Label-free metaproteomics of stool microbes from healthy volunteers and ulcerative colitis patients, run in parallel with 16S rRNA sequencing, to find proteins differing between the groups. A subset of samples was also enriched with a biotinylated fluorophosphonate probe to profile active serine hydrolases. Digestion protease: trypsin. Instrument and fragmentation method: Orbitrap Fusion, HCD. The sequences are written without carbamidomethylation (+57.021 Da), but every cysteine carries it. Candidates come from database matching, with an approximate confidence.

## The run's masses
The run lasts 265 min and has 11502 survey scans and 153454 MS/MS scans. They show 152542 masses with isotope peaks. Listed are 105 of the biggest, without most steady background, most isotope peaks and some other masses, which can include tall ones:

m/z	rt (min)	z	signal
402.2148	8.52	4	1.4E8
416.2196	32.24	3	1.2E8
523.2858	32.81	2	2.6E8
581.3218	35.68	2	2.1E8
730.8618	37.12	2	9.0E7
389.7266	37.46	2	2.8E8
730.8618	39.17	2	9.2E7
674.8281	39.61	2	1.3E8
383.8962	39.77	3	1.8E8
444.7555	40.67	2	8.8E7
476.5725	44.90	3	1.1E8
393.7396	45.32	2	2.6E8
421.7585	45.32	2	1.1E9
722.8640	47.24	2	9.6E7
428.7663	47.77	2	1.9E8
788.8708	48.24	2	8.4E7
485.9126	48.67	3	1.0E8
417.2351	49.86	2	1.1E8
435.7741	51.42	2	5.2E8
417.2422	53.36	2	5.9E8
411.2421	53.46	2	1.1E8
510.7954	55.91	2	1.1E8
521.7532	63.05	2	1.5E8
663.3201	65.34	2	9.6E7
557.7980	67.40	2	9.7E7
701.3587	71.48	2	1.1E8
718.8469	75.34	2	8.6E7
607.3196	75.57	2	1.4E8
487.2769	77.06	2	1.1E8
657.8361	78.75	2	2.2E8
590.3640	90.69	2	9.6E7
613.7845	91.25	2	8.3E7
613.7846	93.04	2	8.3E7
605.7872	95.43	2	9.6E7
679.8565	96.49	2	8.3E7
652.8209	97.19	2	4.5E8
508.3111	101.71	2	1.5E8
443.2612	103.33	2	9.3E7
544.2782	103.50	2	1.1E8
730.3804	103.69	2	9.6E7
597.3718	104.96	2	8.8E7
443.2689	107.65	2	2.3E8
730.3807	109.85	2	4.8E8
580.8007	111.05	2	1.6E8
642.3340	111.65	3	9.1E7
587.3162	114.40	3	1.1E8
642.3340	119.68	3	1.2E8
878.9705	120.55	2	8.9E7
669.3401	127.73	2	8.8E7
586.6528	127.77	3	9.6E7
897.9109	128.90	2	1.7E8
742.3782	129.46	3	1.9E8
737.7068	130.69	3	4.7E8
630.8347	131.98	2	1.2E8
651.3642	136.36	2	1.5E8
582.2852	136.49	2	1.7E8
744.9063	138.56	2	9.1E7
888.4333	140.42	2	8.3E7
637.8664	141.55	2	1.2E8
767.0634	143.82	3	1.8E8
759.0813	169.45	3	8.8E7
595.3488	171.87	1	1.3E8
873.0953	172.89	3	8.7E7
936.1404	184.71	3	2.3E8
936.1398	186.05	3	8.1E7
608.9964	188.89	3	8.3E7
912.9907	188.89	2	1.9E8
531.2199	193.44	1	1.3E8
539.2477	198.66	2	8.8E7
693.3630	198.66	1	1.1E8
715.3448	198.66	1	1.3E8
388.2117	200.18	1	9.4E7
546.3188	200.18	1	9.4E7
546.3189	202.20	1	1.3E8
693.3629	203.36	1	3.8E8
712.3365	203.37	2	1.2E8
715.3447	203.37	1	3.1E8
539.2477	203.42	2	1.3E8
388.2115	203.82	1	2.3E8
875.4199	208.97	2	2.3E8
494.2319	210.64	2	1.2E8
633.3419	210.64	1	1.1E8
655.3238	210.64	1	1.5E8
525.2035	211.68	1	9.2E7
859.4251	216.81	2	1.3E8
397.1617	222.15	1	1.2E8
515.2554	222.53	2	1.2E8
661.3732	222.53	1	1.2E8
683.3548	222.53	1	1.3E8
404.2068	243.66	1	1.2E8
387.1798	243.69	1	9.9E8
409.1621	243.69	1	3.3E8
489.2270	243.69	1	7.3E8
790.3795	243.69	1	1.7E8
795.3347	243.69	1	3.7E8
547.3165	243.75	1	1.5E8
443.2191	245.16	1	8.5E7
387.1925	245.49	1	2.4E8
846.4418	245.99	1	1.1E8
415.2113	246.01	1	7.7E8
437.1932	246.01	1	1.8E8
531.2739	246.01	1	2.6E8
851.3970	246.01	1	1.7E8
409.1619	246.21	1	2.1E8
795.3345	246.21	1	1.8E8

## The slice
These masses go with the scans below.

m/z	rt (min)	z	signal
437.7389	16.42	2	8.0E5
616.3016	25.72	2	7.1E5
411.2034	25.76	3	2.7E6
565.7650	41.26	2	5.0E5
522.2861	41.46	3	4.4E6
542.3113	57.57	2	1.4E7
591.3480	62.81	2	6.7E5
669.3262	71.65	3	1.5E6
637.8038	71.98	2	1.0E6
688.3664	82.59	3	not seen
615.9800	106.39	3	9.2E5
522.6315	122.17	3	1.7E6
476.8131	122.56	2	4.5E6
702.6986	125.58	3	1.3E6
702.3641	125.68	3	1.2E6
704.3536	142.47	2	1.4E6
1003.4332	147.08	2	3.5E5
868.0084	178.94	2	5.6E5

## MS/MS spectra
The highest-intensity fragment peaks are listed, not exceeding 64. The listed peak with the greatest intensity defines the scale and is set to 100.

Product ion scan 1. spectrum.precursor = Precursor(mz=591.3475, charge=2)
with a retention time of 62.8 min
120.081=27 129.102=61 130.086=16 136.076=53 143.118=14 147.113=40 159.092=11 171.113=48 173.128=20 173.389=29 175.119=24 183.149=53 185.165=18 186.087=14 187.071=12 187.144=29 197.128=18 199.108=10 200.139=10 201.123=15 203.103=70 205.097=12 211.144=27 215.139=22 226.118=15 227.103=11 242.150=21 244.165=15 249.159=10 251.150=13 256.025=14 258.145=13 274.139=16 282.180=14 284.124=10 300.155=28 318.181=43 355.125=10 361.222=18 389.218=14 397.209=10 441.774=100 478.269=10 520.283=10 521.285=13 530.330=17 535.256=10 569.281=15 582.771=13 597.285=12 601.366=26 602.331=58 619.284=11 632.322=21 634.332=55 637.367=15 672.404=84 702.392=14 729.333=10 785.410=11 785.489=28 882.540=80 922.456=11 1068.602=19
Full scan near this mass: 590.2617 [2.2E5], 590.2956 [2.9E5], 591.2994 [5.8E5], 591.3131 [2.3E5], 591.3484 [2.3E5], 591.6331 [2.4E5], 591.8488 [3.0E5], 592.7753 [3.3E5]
Best hit: IGEPIAAGQVVK
ID confidence: 99%
Fragment matches: y(1)-H2O+ 129.102, y(1)-NH3+ 130.086, a(2)+ 143.118, y(1)+ 147.113, b(2)+ 171.113, internal PIA 282.180, internal GEP 284.124, b(3)+ 300.155, b(4)+ 397.209, y(9)++ 441.774, y(5)+ 530.330, y(6)+ 601.366, y(7)+ 672.404, y(8)+ 785.489, y(9)+ 882.540, y(11)+ 1068.602

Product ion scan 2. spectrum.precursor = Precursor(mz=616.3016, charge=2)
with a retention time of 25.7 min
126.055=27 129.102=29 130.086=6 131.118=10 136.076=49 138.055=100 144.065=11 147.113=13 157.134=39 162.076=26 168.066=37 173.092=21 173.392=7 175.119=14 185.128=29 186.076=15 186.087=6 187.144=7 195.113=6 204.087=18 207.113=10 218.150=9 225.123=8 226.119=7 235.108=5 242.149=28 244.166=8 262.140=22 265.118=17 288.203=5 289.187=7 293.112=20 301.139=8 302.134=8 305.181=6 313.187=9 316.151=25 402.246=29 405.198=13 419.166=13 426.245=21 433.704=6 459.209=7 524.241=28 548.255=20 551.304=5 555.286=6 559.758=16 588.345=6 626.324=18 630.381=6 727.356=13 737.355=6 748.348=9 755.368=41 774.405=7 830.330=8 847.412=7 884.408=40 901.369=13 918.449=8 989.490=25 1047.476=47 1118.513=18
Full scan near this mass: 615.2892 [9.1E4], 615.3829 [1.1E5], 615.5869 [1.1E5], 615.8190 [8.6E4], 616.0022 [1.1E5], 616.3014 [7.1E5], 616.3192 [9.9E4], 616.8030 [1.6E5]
Best hit: IAYEEAEHAAK
ID confidence: 99%
Fragment matches: y(1)-H2O+ 129.102, y(1)-NH3+ 130.086, imm Y 136.076, y(1)+ 147.113, a(2)+ 157.134, b(2)+ 185.128, y(2)+ 218.150, y(3)+ 289.187, y(4)+ 426.245, y(8)-H2O++ 433.704, y(9)++ 524.241, y(5)+ 555.286, y(10)++ 559.758, y(6)+ 626.324, y(7)-H2O+ 737.355, y(7)+ 755.368, y(8)+ 884.408, y(9)+ 1047.476, y(10)+ 1118.513

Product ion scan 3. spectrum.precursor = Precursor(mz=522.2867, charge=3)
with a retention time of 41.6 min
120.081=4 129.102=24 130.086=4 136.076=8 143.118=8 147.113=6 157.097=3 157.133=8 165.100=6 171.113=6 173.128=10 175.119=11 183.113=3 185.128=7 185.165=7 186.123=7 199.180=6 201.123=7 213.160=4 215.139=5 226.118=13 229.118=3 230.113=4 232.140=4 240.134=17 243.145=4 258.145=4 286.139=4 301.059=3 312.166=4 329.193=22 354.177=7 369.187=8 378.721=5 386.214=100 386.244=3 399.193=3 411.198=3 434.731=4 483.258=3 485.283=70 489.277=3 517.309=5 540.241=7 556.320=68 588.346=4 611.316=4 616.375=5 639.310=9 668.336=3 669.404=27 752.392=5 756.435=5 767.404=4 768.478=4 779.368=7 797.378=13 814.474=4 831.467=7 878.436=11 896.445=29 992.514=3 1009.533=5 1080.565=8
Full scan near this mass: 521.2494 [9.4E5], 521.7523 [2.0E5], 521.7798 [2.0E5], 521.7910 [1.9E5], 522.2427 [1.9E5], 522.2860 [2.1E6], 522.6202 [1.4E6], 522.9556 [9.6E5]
Best hit: EKPQQGEVLAVGPGR
ID confidence: 99%
Fragment matches: internal VG-CO 129.102, internal AV-CO 143.118, internal VG 157.097, internal LA-CO 157.133, y(3)++ 165.100, internal AV 171.113, y(1)+ 175.119, internal LA 185.128, internal VL-CO 185.165, internal EV-CO 201.123, internal VL 213.160, internal PQ 226.118, internal EV 229.118, y(2)+ 232.140, b(2)-H2O+ 240.134, y(5)++ 243.145, b(2)+ 258.145, internal GEV 286.139, y(3)-NH3+ 312.166, y(3)+ 329.193, internal PQQ 354.177, y(4)-NH3+ 369.187, y(4)+ 386.214, b(7)++ 399.193, internal PQQG 411.198, b(4)+ 483.258, y(5)+ 485.283, internal PQQGE 540.241, y(6)+ 556.320, b(5)+ 611.316, internal PQQGEV 639.310, b(6)+ 668.336, y(7)+ 669.404, y(8)+ 768.478, b(7)-H2O+ 779.368, b(7)+ 797.378, b(8)-H2O+ 878.436, b(8)+ 896.445, b(9)-NH3+ 992.514, b(9)+ 1009.533, b(10)+ 1080.565

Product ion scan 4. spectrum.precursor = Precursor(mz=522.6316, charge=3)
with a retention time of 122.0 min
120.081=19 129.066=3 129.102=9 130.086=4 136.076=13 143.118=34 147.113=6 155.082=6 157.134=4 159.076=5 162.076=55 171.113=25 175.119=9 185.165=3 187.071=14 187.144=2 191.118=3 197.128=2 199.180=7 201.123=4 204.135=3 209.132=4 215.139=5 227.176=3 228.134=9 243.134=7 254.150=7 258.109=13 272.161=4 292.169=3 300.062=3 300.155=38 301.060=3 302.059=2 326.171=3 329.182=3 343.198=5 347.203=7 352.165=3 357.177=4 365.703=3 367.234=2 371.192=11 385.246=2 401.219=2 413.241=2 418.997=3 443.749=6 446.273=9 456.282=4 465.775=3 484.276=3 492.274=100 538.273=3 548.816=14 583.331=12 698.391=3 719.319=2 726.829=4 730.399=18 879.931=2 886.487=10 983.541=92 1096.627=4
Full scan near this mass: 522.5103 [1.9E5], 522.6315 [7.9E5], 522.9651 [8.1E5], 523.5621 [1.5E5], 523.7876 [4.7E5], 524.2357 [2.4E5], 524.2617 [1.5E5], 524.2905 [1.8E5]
Best hit: VAGELLPGVFHVSAR[Methyl]
ID confidence: 50%
Fragment matches: imm F 120.081, internal AG 129.066, a(2)+ 143.118, internal PG 155.082, internal SA 159.076, b(2)+ 171.113, internal GE 187.071, internal LL-CO 199.180, internal EL-CO 215.139, internal LL 227.176, b(3)+ 228.134, internal EL 243.134, internal PGV 254.150, internal AGE 258.109, y(5)++ 292.169, internal GEL 300.155, a(4)+ 329.182, y(3)+ 347.203, b(4)+ 357.177, y(6)++ 365.703, internal LPGV 367.234, internal AGEL 371.192, internal PGVF 401.219, internal GELL 413.241, y(8)++ 443.749, y(4)+ 446.273, y(9)++ 492.274, internal PGVFH 538.273, y(10)++ 548.816, y(5)+ 583.331, y(13)++ 698.391, y(6)+ 730.399, y(8)+ 886.487, y(10)+ 1096.627

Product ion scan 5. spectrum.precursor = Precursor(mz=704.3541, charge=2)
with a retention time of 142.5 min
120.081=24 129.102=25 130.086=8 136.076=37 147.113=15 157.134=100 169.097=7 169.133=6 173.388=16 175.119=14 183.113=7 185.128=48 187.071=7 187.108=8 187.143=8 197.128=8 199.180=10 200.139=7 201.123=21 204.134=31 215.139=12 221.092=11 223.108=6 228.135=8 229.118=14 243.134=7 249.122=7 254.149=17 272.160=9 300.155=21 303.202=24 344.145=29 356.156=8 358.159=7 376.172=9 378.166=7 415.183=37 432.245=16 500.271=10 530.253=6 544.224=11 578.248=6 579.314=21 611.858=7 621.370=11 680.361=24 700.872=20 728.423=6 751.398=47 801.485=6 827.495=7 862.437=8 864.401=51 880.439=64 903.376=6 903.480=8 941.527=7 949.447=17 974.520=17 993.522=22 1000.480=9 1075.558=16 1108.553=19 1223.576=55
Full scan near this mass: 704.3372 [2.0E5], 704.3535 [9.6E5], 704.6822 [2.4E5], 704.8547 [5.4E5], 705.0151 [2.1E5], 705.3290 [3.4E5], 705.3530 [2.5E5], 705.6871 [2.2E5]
Best hit: ALDDLEATFEVGK
ID confidence: 99%
Fragment matches: imm F 120.081, y(1)-H2O+ 129.102, y(1)-NH3+ 130.086, y(1)+ 147.113, a(2)+ 157.134, b(2)+ 185.128, y(2)-NH3+ 187.108, internal LD-CO 201.123, y(2)+ 204.134, internal LE-CO 215.139, internal LD 229.118, internal LE 243.134, internal TF 249.122, a(3)+ 272.160, b(3)+ 300.155, y(3)+ 303.202, internal LDD 344.145, internal DLE 358.159, internal TFE 378.166, b(4)+ 415.183, y(4)+ 432.245, y(5)+ 579.314, y(6)+ 680.361, y(7)+ 751.398, y(8)-H2O+ 862.437, y(8)+ 880.439, y(9)+ 993.522, y(10)+ 1108.553, y(11)+ 1223.576

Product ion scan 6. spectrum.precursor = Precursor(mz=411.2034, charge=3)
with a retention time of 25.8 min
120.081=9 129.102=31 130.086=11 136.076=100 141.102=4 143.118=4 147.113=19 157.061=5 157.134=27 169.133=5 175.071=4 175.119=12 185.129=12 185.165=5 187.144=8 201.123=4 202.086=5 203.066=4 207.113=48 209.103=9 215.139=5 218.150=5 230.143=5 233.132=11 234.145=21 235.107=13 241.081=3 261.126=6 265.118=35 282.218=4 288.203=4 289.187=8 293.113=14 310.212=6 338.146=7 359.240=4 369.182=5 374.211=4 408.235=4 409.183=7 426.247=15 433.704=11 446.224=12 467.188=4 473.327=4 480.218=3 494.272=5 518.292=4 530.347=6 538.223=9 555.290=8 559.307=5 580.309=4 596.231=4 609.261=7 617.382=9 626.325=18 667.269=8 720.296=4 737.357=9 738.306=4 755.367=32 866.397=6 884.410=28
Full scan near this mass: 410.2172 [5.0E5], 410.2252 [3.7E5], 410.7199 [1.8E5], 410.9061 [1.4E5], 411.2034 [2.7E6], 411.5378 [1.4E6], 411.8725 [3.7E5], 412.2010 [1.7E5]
Same neutral mass as scan 2, at another charge and at about the same time. Shared peaks include scan 2's y(1)+, y(2)+, y(3)+, y(4)+, y(5)+, y(6)+, y(7)+ and y(8)+.
Best hit: IAYEEAEHAAK
ID confidence: 99%
Fragment matches: y(1)-H2O+ 129.102, y(1)-NH3+ 130.086, imm Y 136.076, y(1)+ 147.113, a(2)+ 157.134, b(2)+ 185.129, y(2)-NH3+ 201.123, internal AY-CO 207.113, internal HA 209.103, y(2)+ 218.150, internal AY 235.107, internal YE-CO 265.118, y(3)+ 289.187, internal YE 293.113, internal AEH 338.146, y(7)-H2O++ 369.182, y(4)-H2O+ 408.235, internal AEHA 409.183, y(4)+ 426.247, y(8)-H2O++ 433.704, internal EAEH 467.188, y(5)+ 555.290, y(6)+ 626.325, y(7)-H2O+ 737.357, y(7)+ 755.367, y(8)-H2O+ 866.397, y(8)+ 884.410

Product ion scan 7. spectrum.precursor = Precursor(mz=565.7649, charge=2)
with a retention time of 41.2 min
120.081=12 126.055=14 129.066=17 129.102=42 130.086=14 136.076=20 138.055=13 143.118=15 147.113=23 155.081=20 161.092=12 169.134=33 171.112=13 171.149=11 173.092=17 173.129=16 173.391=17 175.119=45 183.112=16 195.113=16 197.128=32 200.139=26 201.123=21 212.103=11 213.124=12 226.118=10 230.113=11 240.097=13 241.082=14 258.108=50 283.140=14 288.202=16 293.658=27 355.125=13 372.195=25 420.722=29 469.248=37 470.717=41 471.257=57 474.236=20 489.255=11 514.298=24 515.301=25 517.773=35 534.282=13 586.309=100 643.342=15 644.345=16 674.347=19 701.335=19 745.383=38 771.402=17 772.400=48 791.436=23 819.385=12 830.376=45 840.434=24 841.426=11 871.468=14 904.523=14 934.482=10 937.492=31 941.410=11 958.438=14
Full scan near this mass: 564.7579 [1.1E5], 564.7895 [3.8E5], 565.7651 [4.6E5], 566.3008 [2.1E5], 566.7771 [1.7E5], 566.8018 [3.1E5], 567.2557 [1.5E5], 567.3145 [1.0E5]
Best hit: ATQEDPWQR
ID confidence: 99%
Fragment matches: b(2)-H2O+ 155.081, b(2)+ 173.092, y(1)+ 175.119, b(3)-H2O+ 283.140, y(4)++ 293.658, y(7)-H2O++ 470.717, y(3)+ 489.255, y(4)+ 586.309, y(5)+ 701.335, y(6)+ 830.376, y(7)-NH3+ 941.410, y(7)+ 958.438
Further peaks fit a co-eluting peptide: AGEVQEPELR (2+, m/z 564.29): b(2)+ 129.066, b(3)+ 258.108, y(2)+ 288.202, y(4)+ 514.298, y(5)+ 643.342, y(6)+ 771.402

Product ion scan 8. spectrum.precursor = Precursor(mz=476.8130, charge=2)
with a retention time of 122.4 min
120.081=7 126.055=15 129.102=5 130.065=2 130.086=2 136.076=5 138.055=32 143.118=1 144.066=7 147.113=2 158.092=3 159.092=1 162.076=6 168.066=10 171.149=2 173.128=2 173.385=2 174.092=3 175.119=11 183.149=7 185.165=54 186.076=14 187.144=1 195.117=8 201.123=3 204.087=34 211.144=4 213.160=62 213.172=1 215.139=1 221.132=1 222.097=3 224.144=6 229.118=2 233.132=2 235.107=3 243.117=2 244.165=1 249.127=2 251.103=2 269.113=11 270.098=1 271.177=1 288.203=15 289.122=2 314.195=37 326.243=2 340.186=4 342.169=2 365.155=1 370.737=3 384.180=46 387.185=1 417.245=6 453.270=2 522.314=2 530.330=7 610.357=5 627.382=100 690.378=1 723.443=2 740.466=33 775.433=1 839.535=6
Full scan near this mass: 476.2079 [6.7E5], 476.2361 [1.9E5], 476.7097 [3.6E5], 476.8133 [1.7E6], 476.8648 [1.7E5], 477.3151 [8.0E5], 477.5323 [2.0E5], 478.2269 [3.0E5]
Best hit: IVIPIELR
ID confidence: 50%
Runners-up: IVLPLELR - 50%
These differ only by I and L, which have the same mass.
Fragment matches (top candidate): y(1)-NH3+ 158.092, y(1)+ 175.119, internal IP-CO 183.149, a(2)+ 185.165, internal IP 211.144, b(2)+ 213.160, y(2)-NH3+ 271.177, y(2)+ 288.203, y(5)++ 314.195, b(3)+ 326.243, internal PIE 340.186, y(6)++ 370.737, y(3)+ 417.245, internal IPIE 453.270, y(4)+ 530.330, y(5)-NH3+ 610.357, y(5)+ 627.382, y(6)-NH3+ 723.443, y(6)+ 740.466, y(7)+ 839.535

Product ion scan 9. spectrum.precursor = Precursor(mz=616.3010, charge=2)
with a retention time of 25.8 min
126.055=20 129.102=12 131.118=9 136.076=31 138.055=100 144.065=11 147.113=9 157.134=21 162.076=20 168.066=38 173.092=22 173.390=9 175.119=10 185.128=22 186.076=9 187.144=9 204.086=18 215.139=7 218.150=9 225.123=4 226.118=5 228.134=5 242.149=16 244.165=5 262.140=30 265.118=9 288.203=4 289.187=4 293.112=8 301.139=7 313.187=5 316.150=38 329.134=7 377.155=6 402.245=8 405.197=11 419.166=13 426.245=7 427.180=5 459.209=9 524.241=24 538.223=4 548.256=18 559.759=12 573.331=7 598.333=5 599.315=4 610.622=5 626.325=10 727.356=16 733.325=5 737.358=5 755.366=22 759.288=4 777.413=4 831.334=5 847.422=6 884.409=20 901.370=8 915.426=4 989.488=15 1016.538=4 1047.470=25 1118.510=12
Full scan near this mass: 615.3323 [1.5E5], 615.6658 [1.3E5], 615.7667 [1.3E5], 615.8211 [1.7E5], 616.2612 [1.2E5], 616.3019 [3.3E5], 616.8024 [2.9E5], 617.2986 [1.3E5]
Same neutral mass as scan 6, in a different charge state and at about the same time. The peaks in common include scan 6's b(2)+, y(1)+, y(2)+, y(3)+, y(4)+, y(6)+, y(7)+ and y(8)+.
Best hit: IAYEEAEHAAK
ID confidence: 99%
Fragment matches: y(1)-H2O+ 129.102, imm Y 136.076, y(1)+ 147.113, a(2)+ 157.134, b(2)+ 185.128, y(2)+ 218.150, y(3)+ 289.187, y(4)+ 426.245, y(9)++ 524.241, y(10)++ 559.759, y(6)+ 626.325, y(7)-H2O+ 737.358, y(7)+ 755.366, y(8)+ 884.409, y(9)+ 1047.470, y(10)+ 1118.510

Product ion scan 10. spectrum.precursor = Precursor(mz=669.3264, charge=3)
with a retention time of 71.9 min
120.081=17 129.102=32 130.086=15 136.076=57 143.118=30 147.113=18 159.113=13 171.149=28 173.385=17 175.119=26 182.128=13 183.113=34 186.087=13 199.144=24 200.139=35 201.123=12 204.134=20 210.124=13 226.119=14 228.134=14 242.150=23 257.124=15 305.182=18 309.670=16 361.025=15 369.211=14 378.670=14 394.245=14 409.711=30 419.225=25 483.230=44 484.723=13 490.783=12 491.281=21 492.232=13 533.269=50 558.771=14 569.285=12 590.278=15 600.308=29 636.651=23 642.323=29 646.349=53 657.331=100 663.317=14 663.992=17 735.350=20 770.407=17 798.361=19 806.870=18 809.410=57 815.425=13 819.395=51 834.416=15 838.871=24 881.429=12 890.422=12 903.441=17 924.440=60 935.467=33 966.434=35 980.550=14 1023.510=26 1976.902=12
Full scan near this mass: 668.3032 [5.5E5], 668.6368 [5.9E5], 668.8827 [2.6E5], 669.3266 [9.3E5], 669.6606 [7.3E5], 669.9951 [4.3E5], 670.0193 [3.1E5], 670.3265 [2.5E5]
Best hit: QVAIHSAEM[Oxidation]VDYLNNTGK
ID confidence: 99%
Fragment matches: y(1)-H2O+ 129.102, y(1)-NH3+ 130.086, imm Y 136.076, y(1)+ 147.113, a(2)+ 200.139, y(2)+ 204.134, b(2)-H2O+ 210.124, b(2)+ 228.134, y(3)+ 305.182, b(6)-H2O++ 309.670, b(4)-H2O+ 394.245, b(8)-H2O++ 409.711, y(4)+ 419.225, b(9)-H2O++ 483.230, b(9)++ 492.232, y(5)+ 533.269, b(11)-H2O++ 590.278, y(6)+ 646.349, precursor-H2O+++ 663.317, y(7)+ 809.410, b(8)-NH3+ 819.395, y(8)+ 924.440, b(9)-NH3+ 966.434, y(9)+ 1023.510

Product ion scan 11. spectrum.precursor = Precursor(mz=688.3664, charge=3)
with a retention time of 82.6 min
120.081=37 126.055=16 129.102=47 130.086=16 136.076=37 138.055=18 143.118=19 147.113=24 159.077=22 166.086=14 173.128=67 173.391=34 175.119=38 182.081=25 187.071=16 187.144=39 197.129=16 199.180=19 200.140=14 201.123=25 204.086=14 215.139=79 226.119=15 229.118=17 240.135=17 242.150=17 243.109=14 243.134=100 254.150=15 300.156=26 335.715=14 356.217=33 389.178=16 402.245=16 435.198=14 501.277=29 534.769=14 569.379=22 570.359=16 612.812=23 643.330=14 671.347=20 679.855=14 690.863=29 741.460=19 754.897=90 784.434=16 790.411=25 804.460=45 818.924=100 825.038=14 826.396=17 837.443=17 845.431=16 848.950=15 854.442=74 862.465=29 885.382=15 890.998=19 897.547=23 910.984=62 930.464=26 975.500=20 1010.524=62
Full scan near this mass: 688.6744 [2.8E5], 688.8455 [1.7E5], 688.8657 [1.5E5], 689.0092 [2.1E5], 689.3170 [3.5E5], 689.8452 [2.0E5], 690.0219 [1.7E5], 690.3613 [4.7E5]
Best hit: LELAGAGAGGQKPELGPDVQR
ID confidence: 99%
Fragment matches: y(1)+ 175.119, a(2)+ 215.139, internal LAG 242.150, internal GGQ 243.109, b(2)+ 243.134, internal ELG 300.156, b(3)+ 356.217, y(3)+ 402.245, y(6)+ 671.347, y(13)++ 690.863, y(15)++ 754.897, y(7)+ 784.434, y(16)++ 790.411, y(17)++ 818.924, y(18)-H2O++ 845.431, y(18)++ 854.442, y(19)++ 910.984, y(20)++ 975.500, y(9)+ 1010.524

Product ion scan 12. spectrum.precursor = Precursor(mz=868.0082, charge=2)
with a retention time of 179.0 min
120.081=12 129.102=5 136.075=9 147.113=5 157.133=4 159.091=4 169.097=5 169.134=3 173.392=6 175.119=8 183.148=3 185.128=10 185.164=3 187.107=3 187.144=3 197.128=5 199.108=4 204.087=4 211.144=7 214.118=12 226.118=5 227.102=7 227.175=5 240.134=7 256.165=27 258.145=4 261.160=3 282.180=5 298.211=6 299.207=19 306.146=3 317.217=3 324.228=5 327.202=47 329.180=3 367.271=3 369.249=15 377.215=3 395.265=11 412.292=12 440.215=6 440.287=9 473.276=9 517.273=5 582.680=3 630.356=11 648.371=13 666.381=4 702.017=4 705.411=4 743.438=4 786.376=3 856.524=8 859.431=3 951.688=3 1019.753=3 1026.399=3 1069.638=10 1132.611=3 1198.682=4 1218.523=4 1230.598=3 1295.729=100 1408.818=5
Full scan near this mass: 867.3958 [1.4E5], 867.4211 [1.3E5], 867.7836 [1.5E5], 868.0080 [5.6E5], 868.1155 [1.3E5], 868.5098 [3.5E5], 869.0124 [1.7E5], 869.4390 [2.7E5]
Best hit: LAAALPEGGVLLLENVR
ID confidence: 99%
Fragment matches: a(2)+ 157.133, y(1)+ 175.119, internal LP-CO 183.148, b(2)+ 185.128, internal PE-CO 199.108, internal LP 211.144, internal NV 214.118, internal PE 227.102, internal LL 227.175, b(3)+ 256.165, internal ALP 282.180, a(4)+ 299.207, b(4)+ 327.202, a(5)+ 412.292, internal PEGGV 440.215, b(5)+ 440.287, y(4)+ 517.273, y(5)+ 630.356, y(12)++ 648.371, b(7)+ 666.381, y(6)+ 743.438, y(7)+ 856.524, y(10)+ 1069.638, y(11)+ 1198.682, y(12)+ 1295.729, y(13)+ 1408.818

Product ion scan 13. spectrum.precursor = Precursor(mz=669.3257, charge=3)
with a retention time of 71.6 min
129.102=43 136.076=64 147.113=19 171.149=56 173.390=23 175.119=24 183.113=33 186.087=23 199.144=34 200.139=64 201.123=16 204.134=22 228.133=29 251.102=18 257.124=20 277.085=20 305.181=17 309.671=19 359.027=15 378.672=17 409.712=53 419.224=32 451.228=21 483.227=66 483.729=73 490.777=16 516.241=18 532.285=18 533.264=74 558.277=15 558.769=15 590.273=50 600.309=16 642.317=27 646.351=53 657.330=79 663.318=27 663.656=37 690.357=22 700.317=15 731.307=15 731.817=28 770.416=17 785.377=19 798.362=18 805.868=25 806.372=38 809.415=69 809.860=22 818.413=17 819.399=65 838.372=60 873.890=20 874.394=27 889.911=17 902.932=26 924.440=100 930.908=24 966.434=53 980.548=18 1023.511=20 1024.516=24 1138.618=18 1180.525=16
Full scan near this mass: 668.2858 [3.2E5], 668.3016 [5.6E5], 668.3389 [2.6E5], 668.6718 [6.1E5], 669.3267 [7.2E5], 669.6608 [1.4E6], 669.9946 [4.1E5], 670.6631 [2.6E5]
Same precursor as scan 10 and at about the same time. Shared peaks include that scan's y(2)+, y(3)+, y(4)+, y(5)+, y(6)+, y(7)+, y(8)+ and y(9)+.
Best hit: QVAIHSAEM[Oxidation]VDYLNNTGK
ID confidence: 99%
Fragment matches: y(1)-H2O+ 129.102, imm Y 136.076, y(1)+ 147.113, a(2)+ 200.139, y(2)+ 204.134, b(2)+ 228.133, internal EM[Oxidation] 277.085, y(3)+ 305.181, b(6)-H2O++ 309.671, b(8)-H2O++ 409.712, y(4)+ 419.224, b(9)-H2O++ 483.227, b(9)-H2O++ isotope 483.729, y(5)-NH3+ 516.241, b(5)-NH3+ 532.285, y(5)+ 533.264, b(11)-H2O++ 590.273, y(6)+ 646.351, precursor-H2O+++ 663.318, precursor-NH3+++ 663.656, b(7)-NH3+ 690.357, b(14)-H2O++ 785.377, y(7)+ 809.415, b(8)-H2O+ 818.413, b(8)-NH3+ 819.399, y(16)++ 889.911, y(8)+ 924.440, b(9)-NH3+ 966.434, y(9)+ 1023.511, y(9)+ isotope 1024.516, b(11)-NH3+ 1180.525

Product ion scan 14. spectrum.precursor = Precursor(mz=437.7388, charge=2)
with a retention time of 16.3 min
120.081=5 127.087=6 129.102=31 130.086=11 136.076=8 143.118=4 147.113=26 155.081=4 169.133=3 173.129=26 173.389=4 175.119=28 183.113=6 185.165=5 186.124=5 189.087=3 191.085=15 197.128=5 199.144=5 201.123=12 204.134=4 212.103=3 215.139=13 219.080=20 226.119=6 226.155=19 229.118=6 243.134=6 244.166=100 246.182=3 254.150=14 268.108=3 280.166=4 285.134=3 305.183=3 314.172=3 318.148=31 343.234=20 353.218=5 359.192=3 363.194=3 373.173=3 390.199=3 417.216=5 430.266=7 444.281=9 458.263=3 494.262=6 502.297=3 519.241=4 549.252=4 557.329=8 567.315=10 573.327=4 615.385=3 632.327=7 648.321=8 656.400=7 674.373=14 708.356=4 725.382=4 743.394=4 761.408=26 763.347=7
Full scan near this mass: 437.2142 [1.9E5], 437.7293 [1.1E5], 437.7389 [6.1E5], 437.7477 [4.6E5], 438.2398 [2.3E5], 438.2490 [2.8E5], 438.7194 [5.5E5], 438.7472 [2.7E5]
Best hit: M[Oxidation]AVVVDPK
ID confidence: 99%
Fragment matches: y(1)-H2O+ 129.102, y(1)-NH3+ 130.086, y(1)+ 147.113, b(2)-CH4SO+ 155.081, a(2)+ 191.085, b(2)+ 219.080, y(2)-H2O+ 226.155, y(2)+ 244.166, b(3)-CH4SO+ 254.150, internal VVD 314.172, b(3)+ 318.148, b(4)-CH4SO+ 353.218, y(3)+ 359.192, b(4)+ 417.216, y(4)+ 458.263, y(5)+ 557.329, b(6)-CH4SO+ 567.315, y(6)+ 656.400

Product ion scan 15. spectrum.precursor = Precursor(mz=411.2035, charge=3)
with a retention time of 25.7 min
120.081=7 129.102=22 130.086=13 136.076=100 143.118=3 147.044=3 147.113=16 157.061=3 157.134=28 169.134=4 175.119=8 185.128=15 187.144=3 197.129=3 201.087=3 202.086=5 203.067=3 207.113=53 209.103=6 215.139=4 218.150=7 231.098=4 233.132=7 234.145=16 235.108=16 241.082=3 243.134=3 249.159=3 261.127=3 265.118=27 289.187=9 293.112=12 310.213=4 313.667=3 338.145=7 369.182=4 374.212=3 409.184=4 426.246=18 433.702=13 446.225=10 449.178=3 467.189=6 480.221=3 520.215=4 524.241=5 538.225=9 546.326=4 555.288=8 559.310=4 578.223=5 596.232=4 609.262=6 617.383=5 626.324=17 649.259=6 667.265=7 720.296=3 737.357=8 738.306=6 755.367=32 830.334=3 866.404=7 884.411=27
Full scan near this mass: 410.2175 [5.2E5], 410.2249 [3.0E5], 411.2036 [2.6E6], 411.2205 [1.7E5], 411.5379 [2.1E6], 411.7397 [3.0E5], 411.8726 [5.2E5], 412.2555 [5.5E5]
Same neutral mass as scan 2, in a different charge state and at about the same time. Recurring here: scan 2's y(2)+, y(3)+, y(4)+, y(5)+, y(6)+, y(7)+, y(8)+ and y(9)++.
Best hit: IAYEEAEHAAK
ID confidence: 99%
Fragment matches: y(1)-H2O+ 129.102, y(1)-NH3+ 130.086, imm Y 136.076, y(1)+ 147.113, a(2)+ 157.134, b(2)+ 185.128, internal EA 201.087, internal AY-CO 207.113, internal HA 209.103, y(2)+ 218.150, internal AY 235.108, internal YE-CO 265.118, y(3)+ 289.187, internal YE 293.112, y(6)++ 313.667, internal AEH 338.145, y(7)-H2O++ 369.182, internal AEHA 409.184, y(4)+ 426.246, y(8)-H2O++ 433.702, internal EAEH 467.189, y(9)++ 524.241, y(5)+ 555.288, y(6)+ 626.324, y(7)-H2O+ 737.357, y(7)+ 755.367, y(8)-H2O+ 866.404, y(8)+ 884.411

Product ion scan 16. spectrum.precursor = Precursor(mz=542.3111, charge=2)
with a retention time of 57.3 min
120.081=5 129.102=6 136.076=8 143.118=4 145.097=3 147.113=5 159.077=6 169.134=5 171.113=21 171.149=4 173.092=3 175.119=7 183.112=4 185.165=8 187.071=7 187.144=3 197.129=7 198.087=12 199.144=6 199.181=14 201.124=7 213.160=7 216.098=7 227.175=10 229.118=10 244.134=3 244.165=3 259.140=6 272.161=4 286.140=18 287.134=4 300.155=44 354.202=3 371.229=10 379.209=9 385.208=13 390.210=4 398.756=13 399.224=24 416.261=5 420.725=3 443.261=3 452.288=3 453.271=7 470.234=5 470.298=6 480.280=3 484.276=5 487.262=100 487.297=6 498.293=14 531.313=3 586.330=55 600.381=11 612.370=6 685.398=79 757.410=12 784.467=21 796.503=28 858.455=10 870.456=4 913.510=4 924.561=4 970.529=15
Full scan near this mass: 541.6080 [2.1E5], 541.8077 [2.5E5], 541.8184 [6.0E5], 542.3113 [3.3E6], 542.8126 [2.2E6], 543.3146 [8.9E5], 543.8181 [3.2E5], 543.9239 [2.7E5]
Best hit: GIDIVVGTPGR
ID confidence: 98%
Fragment matches: a(2)+ 143.118, internal GT 159.077, b(2)+ 171.113, internal VV-CO 171.149, y(1)+ 175.119, internal IV-CO 185.165, internal VV 199.144, internal ID-CO 201.124, internal IV 213.160, internal ID 229.118, y(5)++ 244.134, b(3)+ 286.140, a(4)+ 371.229, b(4)+ 399.224, y(5)-NH3+ 470.234, a(5)+ 470.298, b(5)-H2O+ 480.280, y(5)+ 487.262, b(5)+ 498.293, y(6)+ 586.330, y(7)+ 685.398, y(9)+ 913.510

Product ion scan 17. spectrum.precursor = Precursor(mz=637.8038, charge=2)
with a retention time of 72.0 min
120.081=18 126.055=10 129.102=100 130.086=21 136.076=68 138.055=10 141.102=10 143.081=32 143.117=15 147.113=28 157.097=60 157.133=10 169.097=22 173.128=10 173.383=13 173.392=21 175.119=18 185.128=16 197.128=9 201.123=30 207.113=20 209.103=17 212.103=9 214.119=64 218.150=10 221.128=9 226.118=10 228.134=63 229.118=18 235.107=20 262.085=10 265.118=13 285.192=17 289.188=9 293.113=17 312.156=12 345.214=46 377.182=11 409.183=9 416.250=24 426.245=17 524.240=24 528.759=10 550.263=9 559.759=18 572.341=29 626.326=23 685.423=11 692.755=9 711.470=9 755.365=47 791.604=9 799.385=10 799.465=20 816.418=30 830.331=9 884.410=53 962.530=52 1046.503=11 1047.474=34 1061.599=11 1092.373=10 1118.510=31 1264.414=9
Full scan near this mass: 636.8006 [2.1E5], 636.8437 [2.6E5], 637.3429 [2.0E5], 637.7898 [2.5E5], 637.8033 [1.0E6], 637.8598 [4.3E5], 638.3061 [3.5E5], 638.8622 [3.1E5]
Compared with scan 15, this peptide measures about 43.00 Da heavier. Shared peaks include that scan's y(1)+, y(2)+, y(3)+, y(4)+, y(6)+, y(7)+, y(8)+ and y(9)++. Shifted by that mass: that scan's b(2)+ to 228.134.
Best hit: [Carbamyl]-IAYEEAEHAAK
ID confidence: 85%
Fragment matches: a(1)+ 129.102, y(1)-NH3+ 130.086, imm Y 136.076, internal AA 143.081, y(1)+ 147.113, b(1)+ 157.097, y(2)-NH3+ 201.123, internal AY-CO 207.113, internal HA 209.103, y(2)+ 218.150, b(2)+ 228.134, internal AY 235.107, internal YE-CO 265.118, y(3)+ 289.188, internal YE 293.113, internal AEHA 409.183, y(4)+ 426.245, y(9)++ 524.240, y(10)++ 559.759, y(6)+ 626.326, y(7)+ 755.365, y(8)+ 884.410, y(9)+ 1047.474, y(10)+ 1118.510

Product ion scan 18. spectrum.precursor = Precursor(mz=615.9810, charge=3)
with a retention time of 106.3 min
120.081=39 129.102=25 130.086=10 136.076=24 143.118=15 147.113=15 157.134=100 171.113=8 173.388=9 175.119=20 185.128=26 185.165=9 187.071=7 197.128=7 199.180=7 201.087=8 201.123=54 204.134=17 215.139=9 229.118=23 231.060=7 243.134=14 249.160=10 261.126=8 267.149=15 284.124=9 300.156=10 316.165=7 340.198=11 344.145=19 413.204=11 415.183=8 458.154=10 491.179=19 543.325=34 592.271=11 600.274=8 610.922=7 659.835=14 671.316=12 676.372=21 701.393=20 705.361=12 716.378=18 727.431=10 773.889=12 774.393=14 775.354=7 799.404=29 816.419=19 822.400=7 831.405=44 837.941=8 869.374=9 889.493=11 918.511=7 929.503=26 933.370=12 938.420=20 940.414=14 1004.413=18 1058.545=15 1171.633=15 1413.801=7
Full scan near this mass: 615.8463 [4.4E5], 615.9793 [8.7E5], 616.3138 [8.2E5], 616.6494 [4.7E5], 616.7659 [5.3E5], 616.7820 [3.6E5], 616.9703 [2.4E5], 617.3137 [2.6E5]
Best hit: ALDDLM[Oxidation]IELDGTPNKGK
ID confidence: 99%
Fragment matches: y(1)-H2O+ 129.102, y(1)-NH3+ 130.086, y(1)+ 147.113, a(2)+ 157.134, b(2)+ 185.128, internal LD-CO 201.123, y(2)+ 204.134, internal IE-CO 215.139, internal LD 229.118, internal DD 231.060, internal IE 243.134, internal LM[Oxidation] 261.126, b(3)+ 300.156, internal PNK 340.198, internal LDD 344.145, b(4)+ 415.183, internal DDLM[Oxidation] 491.179, y(5)+ 543.325, y(12)++ 659.835, y(7)+ 701.393, y(13)++ 716.378, y(14)++ 773.889, y(14)++ isotope 774.393, y(15)-CH4SO++ 799.404, y(8)+ 816.419, y(15)-H2O++ 822.400, y(15)++ 831.405, y(9)+ 929.503, y(10)+ 1058.545, y(11)+ 1171.633

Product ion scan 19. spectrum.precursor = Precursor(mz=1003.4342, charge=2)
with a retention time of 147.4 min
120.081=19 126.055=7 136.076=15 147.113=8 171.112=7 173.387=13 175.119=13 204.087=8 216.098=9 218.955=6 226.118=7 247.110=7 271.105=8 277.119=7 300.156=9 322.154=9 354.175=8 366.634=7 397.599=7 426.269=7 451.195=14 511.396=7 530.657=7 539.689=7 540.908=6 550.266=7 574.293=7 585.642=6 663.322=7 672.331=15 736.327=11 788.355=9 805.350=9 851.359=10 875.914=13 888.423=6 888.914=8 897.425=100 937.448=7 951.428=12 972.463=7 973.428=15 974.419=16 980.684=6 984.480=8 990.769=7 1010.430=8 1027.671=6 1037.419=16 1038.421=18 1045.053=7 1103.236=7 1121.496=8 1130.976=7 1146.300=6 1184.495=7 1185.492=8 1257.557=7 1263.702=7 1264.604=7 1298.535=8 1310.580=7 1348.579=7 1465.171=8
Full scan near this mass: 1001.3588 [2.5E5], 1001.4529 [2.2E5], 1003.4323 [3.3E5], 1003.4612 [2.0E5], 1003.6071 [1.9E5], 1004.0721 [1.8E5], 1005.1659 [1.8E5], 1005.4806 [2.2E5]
Best hit: LGEFFNNFGEDGEVEM[Oxidation]R
ID confidence: 99%
Fragment matches: imm F 120.081, b(2)+ 171.112, y(1)+ 175.119, b(3)+ 300.156, y(2)+ 322.154, y(3)+ 451.195, y(4)+ 550.266, y(6)-CH4SO+ 672.331, y(6)+ 736.327, b(7)-NH3+ 805.350, y(7)+ 851.359, b(8)-H2O+ 951.428, y(9)+ 1037.419, y(9)+ isotope 1038.421, y(10)+ 1184.495, y(10)+ isotope 1185.492, y(11)+ 1298.535, y(12)-CH4SO+ 1348.579

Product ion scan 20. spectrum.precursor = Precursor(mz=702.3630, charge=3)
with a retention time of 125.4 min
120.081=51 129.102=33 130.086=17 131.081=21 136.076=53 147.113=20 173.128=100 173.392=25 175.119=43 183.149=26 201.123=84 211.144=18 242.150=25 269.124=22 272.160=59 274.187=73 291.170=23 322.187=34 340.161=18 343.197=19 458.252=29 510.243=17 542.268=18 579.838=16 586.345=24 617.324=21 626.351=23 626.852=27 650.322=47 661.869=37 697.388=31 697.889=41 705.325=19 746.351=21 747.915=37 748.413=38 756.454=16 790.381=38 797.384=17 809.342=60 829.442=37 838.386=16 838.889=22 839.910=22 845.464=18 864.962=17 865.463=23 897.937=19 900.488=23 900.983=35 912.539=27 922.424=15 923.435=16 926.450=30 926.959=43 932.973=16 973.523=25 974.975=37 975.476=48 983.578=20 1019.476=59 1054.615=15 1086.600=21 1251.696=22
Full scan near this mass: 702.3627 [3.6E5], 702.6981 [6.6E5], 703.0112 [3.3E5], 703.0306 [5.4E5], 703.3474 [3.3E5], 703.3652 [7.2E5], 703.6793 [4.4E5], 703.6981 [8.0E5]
Best hit: LQANAHPIQLPIGAEDDFR
ID confidence: 90%
Fragment matches: imm F 120.081, y(1)+ 175.119, b(2)+ 242.150, y(2)+ 322.187, y(9)++ 510.243, y(7)+ 809.342, b(8)+ 845.464, y(8)+ 922.424, y(8)+ isotope 923.435, b(9)+ 973.523, y(9)+ 1019.476, b(10)+ 1086.600

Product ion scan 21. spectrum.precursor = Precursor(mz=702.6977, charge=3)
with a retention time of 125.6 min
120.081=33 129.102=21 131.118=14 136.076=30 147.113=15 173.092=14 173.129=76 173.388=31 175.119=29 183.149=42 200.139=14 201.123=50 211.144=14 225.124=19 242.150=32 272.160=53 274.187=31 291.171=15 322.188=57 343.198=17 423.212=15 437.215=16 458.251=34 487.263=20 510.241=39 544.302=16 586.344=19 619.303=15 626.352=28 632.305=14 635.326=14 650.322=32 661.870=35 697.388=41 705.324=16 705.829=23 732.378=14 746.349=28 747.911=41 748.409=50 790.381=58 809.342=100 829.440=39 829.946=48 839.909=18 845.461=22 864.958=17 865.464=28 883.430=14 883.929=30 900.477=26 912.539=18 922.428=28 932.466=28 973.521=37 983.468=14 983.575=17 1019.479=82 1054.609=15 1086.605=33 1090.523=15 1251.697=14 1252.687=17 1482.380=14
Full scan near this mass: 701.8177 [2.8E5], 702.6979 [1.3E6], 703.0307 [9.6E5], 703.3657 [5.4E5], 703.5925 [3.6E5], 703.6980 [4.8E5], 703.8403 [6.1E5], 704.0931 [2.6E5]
Best hit: LQANAHPIQLPIGAEDDFR as its M+1 isotope
ID confidence: 99%
Fragment matches: imm F 120.081, y(1)+ 175.119, b(2)-NH3+ 225.124, b(2)+ 242.150, y(2)+ 322.188, y(3)+ 437.215, b(9)++ 487.263, y(9)++ 510.241, b(6)+ 635.326, b(7)+ 732.378, y(7)+ 809.342, b(8)+ 845.461, y(8)+ 922.428, y(17)++ 932.466, b(9)+ 973.521, y(9)+ 1019.479, b(10)+ 1086.605

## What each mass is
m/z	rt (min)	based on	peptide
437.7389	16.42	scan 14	M[Oxidation]AVVVDPK
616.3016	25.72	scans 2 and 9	IAYEEAEHAAK
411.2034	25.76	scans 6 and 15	IAYEEAEHAAK
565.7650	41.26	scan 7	ATQEDPWQR
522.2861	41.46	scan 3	EKPQQGEVLAVGPGR
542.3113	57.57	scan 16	GIDIVVGTPGR
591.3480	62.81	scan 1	IGEPIAAGQVVK
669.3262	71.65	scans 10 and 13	QVAIHSAEM[Oxidation]VDYLNNTGK
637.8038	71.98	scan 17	[Carbamyl]-IAYEEAEHAAK
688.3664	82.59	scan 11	LELAGAGAGGQKPELGPDVQR
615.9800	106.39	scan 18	ALDDLM[Oxidation]IELDGTPNKGK
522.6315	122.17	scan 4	VAGELLPGVFHVSAR[Methyl] (only a guess)
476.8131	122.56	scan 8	IVIPIELR (I or L uncertain)
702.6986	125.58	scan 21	LQANAHPIQLPIGAEDDFR as its M+1 isotope
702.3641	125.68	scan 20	LQANAHPIQLPIGAEDDFR
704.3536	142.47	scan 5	ALDDLEATFEVGK
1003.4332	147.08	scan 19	LGEFFNNFGEDGEVEM[Oxidation]R
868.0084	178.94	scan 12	LAAALPEGGVLLLENVR